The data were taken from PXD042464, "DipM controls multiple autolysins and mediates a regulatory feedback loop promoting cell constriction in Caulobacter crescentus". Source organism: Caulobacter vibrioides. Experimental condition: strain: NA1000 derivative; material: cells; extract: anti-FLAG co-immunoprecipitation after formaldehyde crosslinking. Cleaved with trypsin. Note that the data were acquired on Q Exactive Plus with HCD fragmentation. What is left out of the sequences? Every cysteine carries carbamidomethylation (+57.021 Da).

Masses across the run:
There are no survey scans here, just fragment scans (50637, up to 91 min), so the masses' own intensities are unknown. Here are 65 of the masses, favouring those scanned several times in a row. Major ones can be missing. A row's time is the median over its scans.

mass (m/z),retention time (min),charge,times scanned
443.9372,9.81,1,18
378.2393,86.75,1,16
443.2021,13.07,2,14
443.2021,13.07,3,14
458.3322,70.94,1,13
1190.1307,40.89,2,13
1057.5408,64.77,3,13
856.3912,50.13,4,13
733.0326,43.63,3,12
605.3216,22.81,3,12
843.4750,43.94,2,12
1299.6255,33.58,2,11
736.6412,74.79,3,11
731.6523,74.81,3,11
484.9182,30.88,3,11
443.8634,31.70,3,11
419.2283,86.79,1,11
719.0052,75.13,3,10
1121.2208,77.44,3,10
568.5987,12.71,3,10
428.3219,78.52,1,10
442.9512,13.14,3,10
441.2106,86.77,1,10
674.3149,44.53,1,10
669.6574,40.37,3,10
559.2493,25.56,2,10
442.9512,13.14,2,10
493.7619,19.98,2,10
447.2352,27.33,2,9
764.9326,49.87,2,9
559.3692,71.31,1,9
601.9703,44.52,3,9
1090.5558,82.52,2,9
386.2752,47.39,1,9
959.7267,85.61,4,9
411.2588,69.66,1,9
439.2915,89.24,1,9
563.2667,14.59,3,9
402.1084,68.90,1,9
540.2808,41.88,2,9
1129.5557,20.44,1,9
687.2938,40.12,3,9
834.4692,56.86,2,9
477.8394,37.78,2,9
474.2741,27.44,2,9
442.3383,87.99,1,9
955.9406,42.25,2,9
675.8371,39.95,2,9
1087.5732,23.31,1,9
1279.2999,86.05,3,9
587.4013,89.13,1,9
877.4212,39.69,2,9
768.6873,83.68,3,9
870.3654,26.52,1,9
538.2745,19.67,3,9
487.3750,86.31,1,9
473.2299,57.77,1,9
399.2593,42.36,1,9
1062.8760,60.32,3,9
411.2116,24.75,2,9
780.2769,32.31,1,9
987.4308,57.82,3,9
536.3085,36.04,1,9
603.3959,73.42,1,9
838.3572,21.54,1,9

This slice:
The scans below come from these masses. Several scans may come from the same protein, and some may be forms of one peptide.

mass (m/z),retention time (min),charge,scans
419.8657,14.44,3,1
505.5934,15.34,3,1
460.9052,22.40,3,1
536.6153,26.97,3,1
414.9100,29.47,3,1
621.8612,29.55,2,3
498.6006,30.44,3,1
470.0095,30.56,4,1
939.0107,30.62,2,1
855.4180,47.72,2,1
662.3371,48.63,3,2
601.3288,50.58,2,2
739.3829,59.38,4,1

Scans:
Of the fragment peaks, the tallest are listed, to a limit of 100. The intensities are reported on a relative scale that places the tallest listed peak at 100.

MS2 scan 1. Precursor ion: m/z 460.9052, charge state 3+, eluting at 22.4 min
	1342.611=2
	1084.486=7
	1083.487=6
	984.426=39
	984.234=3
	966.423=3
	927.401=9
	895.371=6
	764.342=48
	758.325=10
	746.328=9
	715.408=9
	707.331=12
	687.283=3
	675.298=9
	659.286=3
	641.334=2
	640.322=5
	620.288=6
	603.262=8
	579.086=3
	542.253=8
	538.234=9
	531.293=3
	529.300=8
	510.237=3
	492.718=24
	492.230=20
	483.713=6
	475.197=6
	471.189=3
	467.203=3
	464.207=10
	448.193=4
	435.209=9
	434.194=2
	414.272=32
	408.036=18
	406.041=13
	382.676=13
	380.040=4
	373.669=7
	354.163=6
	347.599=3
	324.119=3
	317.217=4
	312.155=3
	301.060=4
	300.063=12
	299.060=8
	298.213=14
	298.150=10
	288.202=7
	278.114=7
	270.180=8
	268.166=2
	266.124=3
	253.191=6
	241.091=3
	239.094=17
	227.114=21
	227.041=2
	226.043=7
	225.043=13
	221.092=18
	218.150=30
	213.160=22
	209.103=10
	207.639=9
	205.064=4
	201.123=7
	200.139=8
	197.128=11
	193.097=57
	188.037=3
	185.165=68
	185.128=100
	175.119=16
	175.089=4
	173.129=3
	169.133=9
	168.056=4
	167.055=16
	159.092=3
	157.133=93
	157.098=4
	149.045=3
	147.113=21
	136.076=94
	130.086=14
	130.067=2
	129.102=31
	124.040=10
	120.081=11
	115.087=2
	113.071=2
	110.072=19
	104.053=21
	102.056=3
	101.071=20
Peptide call: IAIVGYGSQGHAHA
Confidence: firm, 99%
Assignments: y2 at 227.11; y3 at 298.15; y4 at 435.21; y5 at 492.23; y6 at 620.29; y7++ at 354.16; y8 at 764.34; y8++ at 382.68; y9 at 927.40; y9++ at 464.21; y10 at 984.43; y10++ at 492.72; y11 at 1083.49; y11++ at 542.25; b2 at 185.13; b3 at 298.21; y2-H2O at 209.10; y6-NH3 at 603.26; y8-H2O at 746.33; y8-H2O++ at 373.67; y10-H2O at 966.42; y10-H2O++ at 483.71; a2 at 157.13; internal VG-CO at 129.10; internal VG at 157.10; internal IV-CO at 185.17; internal GY-CO at 193.10; internal IV at 213.16; internal GY at 221.09; internal GHA at 266.12; internal IVG at 270.18; internal GYG at 278.11; imm Q at 101.07; imm H at 110.07; imm Y at 136.08; y11 iso1 at 1084.49

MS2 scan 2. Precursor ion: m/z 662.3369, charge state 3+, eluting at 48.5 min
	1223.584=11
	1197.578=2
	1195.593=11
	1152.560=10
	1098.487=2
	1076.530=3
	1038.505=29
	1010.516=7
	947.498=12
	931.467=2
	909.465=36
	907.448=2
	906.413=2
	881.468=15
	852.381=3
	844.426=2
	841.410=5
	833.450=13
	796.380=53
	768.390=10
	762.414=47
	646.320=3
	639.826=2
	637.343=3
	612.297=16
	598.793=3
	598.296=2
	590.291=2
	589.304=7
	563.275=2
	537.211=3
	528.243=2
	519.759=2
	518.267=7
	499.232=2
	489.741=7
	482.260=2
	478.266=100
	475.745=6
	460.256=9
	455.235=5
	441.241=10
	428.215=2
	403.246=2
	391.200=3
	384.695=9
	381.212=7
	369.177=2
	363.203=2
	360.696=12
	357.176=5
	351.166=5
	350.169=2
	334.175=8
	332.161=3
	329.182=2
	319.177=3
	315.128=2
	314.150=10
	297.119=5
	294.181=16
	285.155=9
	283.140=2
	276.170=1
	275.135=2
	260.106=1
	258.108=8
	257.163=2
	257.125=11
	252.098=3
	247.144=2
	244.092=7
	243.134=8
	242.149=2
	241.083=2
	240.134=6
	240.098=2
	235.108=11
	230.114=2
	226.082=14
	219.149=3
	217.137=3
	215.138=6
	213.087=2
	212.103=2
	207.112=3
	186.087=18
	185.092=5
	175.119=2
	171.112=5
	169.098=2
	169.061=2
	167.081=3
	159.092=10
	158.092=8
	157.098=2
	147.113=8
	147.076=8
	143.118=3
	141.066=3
Peptide call: FVRDFMLENAVGQPSFK
Confidence: firm, 99%
Assignments: y1 at 147.11; y2 at 294.18; y3 at 381.21; y4 at 478.27; y7 at 762.41; y8 at 833.45; y9 at 947.50; y10 at 1076.53; b2 at 247.14; b3 at 403.25; b4 at 518.27; b6 at 796.38; b7 at 909.47; b7++ at 455.24; b8 at 1038.51; b8++ at 519.76; b10 at 1223.58; b10++ at 612.30; y2-H2O at 276.17; y3-H2O at 363.20; y4-H2O at 460.26; y5-NH3 at 589.30; y6-NH3 at 646.32; a2 at 219.15; a6 at 768.39; a7 at 881.47; a8 at 1010.52; a10 at 1195.59; internal AV-CO at 143.12; internal VG at 157.10; internal NA-CO at 158.09; internal PS-H2O at 167.08; internal AV at 171.11; internal PS at 185.09; internal NA at 186.09; internal SF-CO at 207.11; internal LE-CO at 215.14; internal EN-H2O at 226.08; internal SF at 235.11; internal LE at 243.13; internal EN at 244.09; internal GQP at 283.14; internal NAV at 285.16; internal ENA-H2O at 297.12; internal PSF-H2O at 314.15; internal ENA at 315.13; internal PSF at 332.16; internal LEN at 357.18; internal LENA at 428.22

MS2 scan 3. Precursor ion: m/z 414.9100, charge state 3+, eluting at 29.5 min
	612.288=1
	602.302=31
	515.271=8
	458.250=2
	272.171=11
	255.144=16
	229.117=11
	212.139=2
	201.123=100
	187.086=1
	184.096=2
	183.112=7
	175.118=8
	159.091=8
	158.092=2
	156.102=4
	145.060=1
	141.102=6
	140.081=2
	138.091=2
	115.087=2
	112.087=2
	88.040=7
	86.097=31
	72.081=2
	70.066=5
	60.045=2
Peptide call: DSGIKNVAVALR
Confidence: tentative, 60%
Could also be: another sequence or form [tentative, 40%]
Assignments: y1 at 175.12; y1-NH3 at 158.09; a1 at 88.04; imm S at 60.05; imm V at 72.08; imm L/I at 86.10; imm R-NH3 at 112.09

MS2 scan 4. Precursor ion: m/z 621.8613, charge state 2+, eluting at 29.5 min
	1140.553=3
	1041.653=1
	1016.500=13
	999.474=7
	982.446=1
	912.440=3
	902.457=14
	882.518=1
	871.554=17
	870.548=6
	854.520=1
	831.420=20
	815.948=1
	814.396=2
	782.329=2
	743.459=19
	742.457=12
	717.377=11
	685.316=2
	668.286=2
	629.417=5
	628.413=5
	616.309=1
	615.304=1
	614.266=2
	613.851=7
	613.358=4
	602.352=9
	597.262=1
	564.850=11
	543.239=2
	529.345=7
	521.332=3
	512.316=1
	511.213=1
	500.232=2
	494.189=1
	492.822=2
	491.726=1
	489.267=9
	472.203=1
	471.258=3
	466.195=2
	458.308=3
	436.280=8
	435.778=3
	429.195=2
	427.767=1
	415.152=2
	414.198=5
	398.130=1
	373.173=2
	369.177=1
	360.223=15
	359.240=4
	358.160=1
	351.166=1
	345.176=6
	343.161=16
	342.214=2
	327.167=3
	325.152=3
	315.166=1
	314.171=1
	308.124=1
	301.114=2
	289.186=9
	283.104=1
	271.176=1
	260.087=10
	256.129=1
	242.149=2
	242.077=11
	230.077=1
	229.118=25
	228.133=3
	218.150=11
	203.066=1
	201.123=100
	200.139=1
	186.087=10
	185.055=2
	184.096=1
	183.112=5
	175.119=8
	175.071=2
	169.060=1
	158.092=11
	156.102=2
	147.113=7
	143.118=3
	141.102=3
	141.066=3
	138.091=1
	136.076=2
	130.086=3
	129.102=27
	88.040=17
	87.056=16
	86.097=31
Peptide call: DSGIKNVAVALR
Confidence: firm, 99%
Assignments: y1 at 175.12; y3 at 359.24; y4 at 458.31; y5 at 529.35; y6 at 628.41; y7 at 742.46; y8 at 870.55; y8++ at 435.78; b2 at 203.07; b3 at 260.09; b4 at 373.17; b6 at 615.30; y1-NH3 at 158.09; y2-NH3 at 271.18; y3-NH3 at 342.21; y5-NH3 at 512.32; b2-H2O at 185.06; b3-H2O at 242.08; a1 at 88.04; a2 at 175.07; a4 at 345.18; internal AVA at 242.15; imm L/I at 86.10; imm N at 87.06

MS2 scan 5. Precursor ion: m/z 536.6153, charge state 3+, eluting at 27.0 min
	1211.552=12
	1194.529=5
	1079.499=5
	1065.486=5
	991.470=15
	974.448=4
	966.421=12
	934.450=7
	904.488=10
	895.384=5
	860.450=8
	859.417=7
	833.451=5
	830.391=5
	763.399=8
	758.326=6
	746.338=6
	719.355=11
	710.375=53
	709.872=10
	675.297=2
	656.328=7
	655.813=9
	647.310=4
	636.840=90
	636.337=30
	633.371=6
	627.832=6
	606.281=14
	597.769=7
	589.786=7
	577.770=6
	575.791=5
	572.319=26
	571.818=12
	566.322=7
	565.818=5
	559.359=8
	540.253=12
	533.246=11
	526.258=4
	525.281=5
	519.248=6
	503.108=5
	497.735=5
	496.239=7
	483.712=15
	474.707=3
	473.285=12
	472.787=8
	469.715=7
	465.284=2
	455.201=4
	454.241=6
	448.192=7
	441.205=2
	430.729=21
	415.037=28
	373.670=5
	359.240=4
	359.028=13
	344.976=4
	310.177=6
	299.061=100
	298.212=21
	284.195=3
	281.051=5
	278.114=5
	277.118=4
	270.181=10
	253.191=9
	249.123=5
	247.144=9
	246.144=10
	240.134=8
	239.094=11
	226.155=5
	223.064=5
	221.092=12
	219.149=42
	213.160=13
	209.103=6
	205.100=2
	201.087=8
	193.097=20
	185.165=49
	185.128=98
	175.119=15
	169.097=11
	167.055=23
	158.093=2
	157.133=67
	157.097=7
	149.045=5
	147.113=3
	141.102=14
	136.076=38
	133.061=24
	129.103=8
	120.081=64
Compared with scan 1, the neutral mass is about 227.13 Da heavier. Recurring here: scan 1's b2 and b3. Moved by the same mass, divided by the ion's charge: scan 1's y2 to 454.24 (y4 here), y3 to 525.28 (y5 here), y5 to 719.36 (y7 here), y8 to 991.47 (y10 here), y8++ to 496.24 (y10++ here).
Peptide call: IAIVGYGSQGHAHALN
Confidence: firm, 99%
Assignments: y1 at 133.06; y2 at 246.14; y4 at 454.24; y5 at 525.28; y7 at 719.36; y9 at 934.45; y10 at 991.47; y10++ at 496.24; y11++ at 577.77; y12 at 1211.55; y12++ at 606.28; y13++ at 655.81; b2 at 185.13; b3 at 298.21; y8-NH3 at 830.39; y10-NH3 at 974.45; y12-NH3 at 1194.53; y12-NH3++ at 597.77; a2 at 157.13; internal IVG at 270.18; internal GYG at 278.11; internal AIV at 284.20; imm Y at 136.08

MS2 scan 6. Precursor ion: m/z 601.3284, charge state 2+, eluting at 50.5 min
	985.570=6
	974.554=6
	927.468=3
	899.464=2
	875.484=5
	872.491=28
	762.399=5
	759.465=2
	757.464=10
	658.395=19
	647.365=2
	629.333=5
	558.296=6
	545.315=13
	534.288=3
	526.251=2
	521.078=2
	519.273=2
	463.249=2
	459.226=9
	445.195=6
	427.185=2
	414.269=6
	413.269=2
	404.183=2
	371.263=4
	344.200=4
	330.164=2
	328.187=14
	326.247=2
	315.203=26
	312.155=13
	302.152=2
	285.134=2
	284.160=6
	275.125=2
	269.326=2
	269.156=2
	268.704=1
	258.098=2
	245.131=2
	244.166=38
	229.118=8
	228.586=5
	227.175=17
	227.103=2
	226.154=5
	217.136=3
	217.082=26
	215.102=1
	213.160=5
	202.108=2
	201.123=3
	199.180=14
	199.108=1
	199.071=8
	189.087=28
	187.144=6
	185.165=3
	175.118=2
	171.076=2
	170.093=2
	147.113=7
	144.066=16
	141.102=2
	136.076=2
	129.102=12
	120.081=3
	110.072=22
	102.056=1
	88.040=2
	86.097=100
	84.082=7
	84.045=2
Peptide call: DTIDVLMVAPK
Confidence: firm, 99%
Assignments: y1 at 147.11; y2 at 244.17; y3 at 315.20; y4 at 414.27; y5 at 545.32; y6 at 658.40; y7 at 757.46; y8 at 872.49; y9 at 985.57; b2 at 217.08; b3 at 330.16; b4 at 445.20; y1-H2O at 129.10; y2-H2O at 226.15; b2-H2O at 199.07; b3-H2O at 312.16; b4-H2O at 427.19; b5-H2O at 526.25; a1 at 88.04; a2 at 189.09; internal VL-CO at 185.17; internal ID-CO at 201.12; internal VL at 213.16; internal DV at 215.10; internal LM-CO at 217.14; internal ID at 229.12; internal LM at 245.13; internal MVA at 302.15; internal IDV at 328.19; internal VLM at 344.20; internal DVLM at 459.23; imm K-NH3 at 84.08; imm L/I at 86.10
Probably mixed in: LLVIDIAAGTSK, charge 2, m/z 600.86; its peaks: b2 at 227.18; y5 at 463.25; y6 at 534.29; y8 at 762.40; y9 at 875.48; y10 at 974.55

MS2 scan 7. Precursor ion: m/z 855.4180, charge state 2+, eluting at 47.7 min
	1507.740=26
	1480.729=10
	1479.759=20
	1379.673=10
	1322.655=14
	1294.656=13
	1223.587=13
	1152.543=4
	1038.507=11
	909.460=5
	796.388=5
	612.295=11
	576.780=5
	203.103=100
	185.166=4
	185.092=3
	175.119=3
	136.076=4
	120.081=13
Relative to scan 2, this peptide measures about 275.17 Da lighter. Shared peaks include that scan's b6, b7, b8, b10 and b10++. Moved by the same mass: scan 2's y4 to 203.10 (y2 here).
Peptide call: FVRDFMLENAVGQPS
Confidence: firm, 99%
Assignments: y2 at 203.10; b6 at 796.39; b7 at 909.46; b8 at 1038.51; b9 at 1152.54; b9++ at 576.78; b10 at 1223.59; b10++ at 612.30; b11 at 1322.66; b12 at 1379.67; b13 at 1507.74; y2-H2O at 185.09; a11 at 1294.66; imm F at 120.08

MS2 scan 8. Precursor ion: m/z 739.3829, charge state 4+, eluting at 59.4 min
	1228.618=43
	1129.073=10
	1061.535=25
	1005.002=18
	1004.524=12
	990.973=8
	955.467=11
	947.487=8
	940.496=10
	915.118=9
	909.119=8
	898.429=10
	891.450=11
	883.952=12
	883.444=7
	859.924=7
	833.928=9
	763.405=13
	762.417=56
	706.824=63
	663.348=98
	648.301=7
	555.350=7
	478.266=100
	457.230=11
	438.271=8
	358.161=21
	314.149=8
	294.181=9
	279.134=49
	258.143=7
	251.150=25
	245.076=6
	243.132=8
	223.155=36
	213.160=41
Compared with scan 2, the neutral mass is about 969.51 Da heavier. Shared peaks include that scan's y2, y4, y7 and y9. Moved by the same mass, divided by the ion's charge: scan 2's b8++ to 1004.52 (b17++ here).
Peptide call: VLEDIQSGKFVRDFMLENAVGQPSFK
Confidence: good, 90%
Assignments: y2 at 294.18; y4 at 478.27; y6 at 663.35; y7 at 762.42; y9 at 947.49; y20++ at 1129.07; b2 at 213.16; b4 at 457.23; b15++ at 883.44; b17++ at 1004.52; b18++ at 1061.54; internal LE at 243.13; internal ED at 245.08; internal LED at 358.16; b15++ iso1 at 883.95

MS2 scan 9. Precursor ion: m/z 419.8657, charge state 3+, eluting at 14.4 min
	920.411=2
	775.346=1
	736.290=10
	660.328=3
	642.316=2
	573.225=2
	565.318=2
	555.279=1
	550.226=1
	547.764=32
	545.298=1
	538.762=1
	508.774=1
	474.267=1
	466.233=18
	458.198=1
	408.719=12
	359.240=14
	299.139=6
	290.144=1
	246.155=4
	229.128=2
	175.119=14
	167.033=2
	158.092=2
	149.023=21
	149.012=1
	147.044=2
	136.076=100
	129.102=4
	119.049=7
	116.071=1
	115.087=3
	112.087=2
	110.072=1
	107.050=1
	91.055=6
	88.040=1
Peptide call: YYDRDADLAR
Confidence: firm, 99%
Assignments: y1 at 175.12; y2 at 246.16; y3 at 359.24; y4 at 474.27; y5 at 545.30; y6 at 660.33; y7++ at 408.72; y8++ at 466.23; y9++ at 547.76; y1-NH3 at 158.09; y2-NH3 at 229.13; y6-H2O at 642.32; y9-H2O++ at 538.76; a2 at 299.14; internal DRDA at 458.20; internal YDRD at 550.23; imm D at 88.04; imm R-NH3 at 112.09; imm Y at 136.08

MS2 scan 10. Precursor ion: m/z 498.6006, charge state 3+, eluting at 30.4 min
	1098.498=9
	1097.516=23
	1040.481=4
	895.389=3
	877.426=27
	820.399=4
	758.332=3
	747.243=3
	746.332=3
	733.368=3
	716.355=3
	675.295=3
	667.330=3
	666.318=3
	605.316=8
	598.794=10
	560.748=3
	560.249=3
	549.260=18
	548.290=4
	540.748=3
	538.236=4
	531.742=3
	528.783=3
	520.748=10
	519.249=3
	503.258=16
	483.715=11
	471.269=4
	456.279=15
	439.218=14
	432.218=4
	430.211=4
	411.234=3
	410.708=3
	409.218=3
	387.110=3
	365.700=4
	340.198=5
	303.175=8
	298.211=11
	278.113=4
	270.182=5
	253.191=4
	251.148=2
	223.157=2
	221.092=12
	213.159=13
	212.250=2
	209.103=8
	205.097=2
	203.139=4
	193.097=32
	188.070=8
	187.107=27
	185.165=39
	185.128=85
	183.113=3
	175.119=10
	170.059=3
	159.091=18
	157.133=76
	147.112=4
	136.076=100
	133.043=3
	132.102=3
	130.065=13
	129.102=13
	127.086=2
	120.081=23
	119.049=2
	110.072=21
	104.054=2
Relative to scan 1, the neutral mass is about 113.09 Da heavier. Shared peaks include that scan's b2 and b3. Moved by the same mass: scan 1's y2 to 340.20 (y3 here), y3 to 411.23 (y4 here), y4 to 548.29 (y5 here), y5 to 605.32 (y6 here), y6 to 733.37 (y7 here).
Peptide call: IAIVGYGSQGHAHAL
Confidence: firm, 99%
Assignments: y1 at 132.10; y2 at 203.14; y3 at 340.20; y4 at 411.23; y5 at 548.29; y6 at 605.32; y7 at 733.37; y8 at 820.40; y8++ at 410.71; y9 at 877.43; y9++ at 439.22; y10 at 1040.48; y10++ at 520.75; y11 at 1097.52; y11++ at 549.26; y12++ at 598.79; b2 at 185.13; b3 at 298.21; y7-NH3 at 716.36; y9-H2O++ at 430.21; y11-NH3++ at 540.75; a2 at 157.13; internal IV-CO at 185.17; internal GY-CO at 193.10; internal HA at 209.10; internal IV at 213.16; internal GY at 221.09; internal IVG at 270.18; internal GYG at 278.11; imm H at 110.07; imm Y at 136.08

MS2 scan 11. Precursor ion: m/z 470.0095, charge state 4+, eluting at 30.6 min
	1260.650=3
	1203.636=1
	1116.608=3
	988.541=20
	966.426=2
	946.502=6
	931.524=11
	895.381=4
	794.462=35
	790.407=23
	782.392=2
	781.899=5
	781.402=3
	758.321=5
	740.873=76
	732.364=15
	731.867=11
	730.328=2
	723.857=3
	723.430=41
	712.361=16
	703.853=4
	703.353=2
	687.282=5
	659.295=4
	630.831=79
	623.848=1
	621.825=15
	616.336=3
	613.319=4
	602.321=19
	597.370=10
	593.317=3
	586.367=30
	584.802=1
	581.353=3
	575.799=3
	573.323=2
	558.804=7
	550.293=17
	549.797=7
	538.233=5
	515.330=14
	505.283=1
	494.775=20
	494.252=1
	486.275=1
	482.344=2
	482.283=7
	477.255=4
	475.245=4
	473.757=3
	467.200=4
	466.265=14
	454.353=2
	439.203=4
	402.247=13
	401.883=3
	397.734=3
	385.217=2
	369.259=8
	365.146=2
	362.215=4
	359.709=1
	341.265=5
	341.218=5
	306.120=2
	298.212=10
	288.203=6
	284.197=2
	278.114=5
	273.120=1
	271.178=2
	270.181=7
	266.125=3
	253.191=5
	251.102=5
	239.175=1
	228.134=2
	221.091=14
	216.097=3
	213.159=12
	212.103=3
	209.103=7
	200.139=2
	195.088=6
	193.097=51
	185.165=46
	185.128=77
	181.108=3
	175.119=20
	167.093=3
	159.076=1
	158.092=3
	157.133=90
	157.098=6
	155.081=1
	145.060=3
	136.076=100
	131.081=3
Relative to scan 5, this peptide measures about 269.18 Da heavier. Shared peaks include that scan's b2 and b3. Shifted by that mass: scan 5's y1 to 402.25 (y3 here), y2 to 515.33 (y4 here), y4 to 723.43 (y6 here), y5 to 794.46 (y7 here), y7 to 988.54 (y9 here).
Peptide call: IAIVGYGSQGHAHALNLR
Confidence: firm, 99%
Assignments: y1 at 175.12; y2 at 288.20; y3 at 402.25; y4 at 515.33; y5 at 586.37; y6 at 723.43; y6++ at 362.22; y7 at 794.46; y7++ at 397.73; y8 at 931.52; y8++ at 466.27; y9 at 988.54; y9++ at 494.78; y10 at 1116.61; y10++ at 558.80; y11 at 1203.64; y11++ at 602.32; y11+++ at 401.88; y12 at 1260.65; y12++ at 630.83; y13++ at 712.36; y13+++ at 475.25; y14++ at 740.87; y14+++ at 494.25; y15++ at 790.41; b2 at 185.13; b3 at 298.21; b10 at 946.50; y1-NH3 at 158.09; y2-NH3 at 271.18; y3-NH3 at 385.22; y10-NH3++ at 550.29; y11-H2O++ at 593.32; y12-H2O++ at 621.83; y13-H2O++ at 703.35; y13-NH3++ at 703.85; y14-H2O++ at 731.87; y14-NH3++ at 732.36; y15-H2O++ at 781.40; y15-NH3++ at 781.90; a2 at 157.13; internal GS at 145.06; internal VG at 157.10; internal GH-CO at 167.09; internal HA-CO at 181.11; internal IV-CO at 185.17; internal GY-CO at 193.10; internal GH at 195.09; internal LN-CO at 200.14; internal HA at 209.10; internal IV at 213.16; internal SQ at 216.10; internal GY at 221.09; internal LN at 228.13; internal GHA at 266.13; internal IVG at 270.18; internal GSQ at 273.12; internal GYG at 278.11; internal AIV at 284.20; internal LNL at 341.22; internal GYGS at 365.15; imm Y at 136.08

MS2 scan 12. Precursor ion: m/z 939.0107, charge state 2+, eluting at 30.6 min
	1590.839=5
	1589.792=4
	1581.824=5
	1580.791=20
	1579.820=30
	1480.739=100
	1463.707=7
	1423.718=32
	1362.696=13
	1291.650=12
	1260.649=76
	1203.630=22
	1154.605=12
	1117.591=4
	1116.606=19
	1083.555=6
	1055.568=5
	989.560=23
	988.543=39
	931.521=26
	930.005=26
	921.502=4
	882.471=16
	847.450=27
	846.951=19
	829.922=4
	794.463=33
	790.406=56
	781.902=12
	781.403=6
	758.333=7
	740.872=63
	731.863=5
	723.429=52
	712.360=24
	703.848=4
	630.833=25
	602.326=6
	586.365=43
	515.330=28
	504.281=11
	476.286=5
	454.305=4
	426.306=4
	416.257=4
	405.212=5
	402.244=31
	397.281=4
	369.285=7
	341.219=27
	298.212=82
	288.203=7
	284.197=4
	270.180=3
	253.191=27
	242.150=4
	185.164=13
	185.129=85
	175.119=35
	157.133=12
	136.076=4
Same neutral mass as scan 11, in a different charge state and at about the same time. The peaks in common include scan 11's y10, y11, y11++, y12, y12++, y13++, y14++ and y15++.
Peptide call: IAIVGYGSQGHAHALNLR
Confidence: firm, 99%
Assignments: y1 at 175.12; y2 at 288.20; y3 at 402.24; y4 at 515.33; y5 at 586.37; y6 at 723.43; y7 at 794.46; y8 at 931.52; y9 at 988.54; y10 at 1116.61; y11 at 1203.63; y11++ at 602.33; y12 at 1260.65; y12++ at 630.83; y13 at 1423.72; y13++ at 712.36; y14 at 1480.74; y14++ at 740.87; y15 at 1579.82; y15++ at 790.41; y16++ at 846.95; y17++ at 882.47; b2 at 185.13; b3 at 298.21; b4 at 397.28; b5 at 454.31; b11 at 1083.56; b12 at 1154.61; b13 at 1291.65; b14 at 1362.70; b16 at 1589.79; y13-NH3++ at 703.85; y14-NH3 at 1463.71; y14-H2O++ at 731.86; y15-H2O++ at 781.40; y15-NH3++ at 781.90; a2 at 157.13; a4 at 369.29; a5 at 426.31; a11 at 1055.57; precursor-H2O++ at 930.01; internal IVG at 270.18; internal AIV at 284.20; internal LNL at 341.22; imm Y at 136.08; y16++ iso1 at 847.45

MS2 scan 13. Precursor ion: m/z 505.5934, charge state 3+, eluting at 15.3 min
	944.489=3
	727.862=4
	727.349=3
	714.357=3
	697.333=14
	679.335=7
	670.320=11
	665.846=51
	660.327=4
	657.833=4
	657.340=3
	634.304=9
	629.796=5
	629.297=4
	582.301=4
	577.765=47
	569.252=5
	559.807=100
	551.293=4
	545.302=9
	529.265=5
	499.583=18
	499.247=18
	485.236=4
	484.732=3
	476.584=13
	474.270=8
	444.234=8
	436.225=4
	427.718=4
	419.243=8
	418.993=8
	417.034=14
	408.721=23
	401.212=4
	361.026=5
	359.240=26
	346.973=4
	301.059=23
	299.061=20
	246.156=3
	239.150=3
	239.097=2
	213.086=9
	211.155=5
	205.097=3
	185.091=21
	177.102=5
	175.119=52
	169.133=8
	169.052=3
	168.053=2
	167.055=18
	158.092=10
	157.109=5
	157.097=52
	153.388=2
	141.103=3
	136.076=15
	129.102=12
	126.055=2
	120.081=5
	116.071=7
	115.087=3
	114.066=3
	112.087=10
Peptide call: RVYYDRDADLAR as its M+2 isotope
Confidence: firm, 99%
Assignments: y1 at 175.12; y2 at 246.16; y3 at 359.24; y4 at 474.27; y5 at 545.30; y6 at 660.33; y7++ at 408.72; y10++ at 629.30; b3 at 419.24; b4 at 582.30; b5 at 697.33; b7++ at 484.73; b9++ at 577.77; b10++ at 634.30; y1-H2O at 157.11; y1-NH3 at 158.09; y11-NH3++ at 670.32; b2-NH3 at 239.15; b2-NH3++ at 120.08; b9-NH3++ at 569.25; precursor-NH3+++ at 499.25; imm R-NH3 at 112.09; imm Y at 136.08; b7++ iso1 at 485.24; precursor-NH3+++ iso1 at 499.58; y10++ iso1 at 629.80

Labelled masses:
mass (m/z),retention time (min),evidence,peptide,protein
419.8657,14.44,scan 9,YYDRDADLAR,ilvC
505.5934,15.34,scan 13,RVYYDRDADLAR as its M+2 isotope,ilvC
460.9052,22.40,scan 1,IAIVGYGSQGHAHA,ilvC
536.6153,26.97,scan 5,IAIVGYGSQGHAHALN,ilvC
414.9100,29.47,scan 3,DSGIKNVAVALR (uncertain),"ilvC, if the peptide is right"
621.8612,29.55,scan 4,DSGIKNVAVALR,ilvC
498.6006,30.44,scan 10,IAIVGYGSQGHAHAL,ilvC
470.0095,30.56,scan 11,IAIVGYGSQGHAHALNLR,ilvC
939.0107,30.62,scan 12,IAIVGYGSQGHAHALNLR,ilvC
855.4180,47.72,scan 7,FVRDFMLENAVGQPS,ilvC
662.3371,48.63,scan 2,FVRDFMLENAVGQPSFK,ilvC
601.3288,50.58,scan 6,DTIDVLMVAPK,ilvC
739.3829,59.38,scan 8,VLEDIQSGKFVRDFMLENAVGQPSFK,ilvC

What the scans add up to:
- Scans 1, 2, 4, 5, 6, 7, 8, 9, 10, 11, 12 and 13: 11 peptides of Ketol-acid reductoisomerase (NADP(+)) (ilvC, B8GXW2). These scans cover residues 2-13, 19-48, 121-131 and 278-303 of its 339 residues. Scan 3 may belong here too.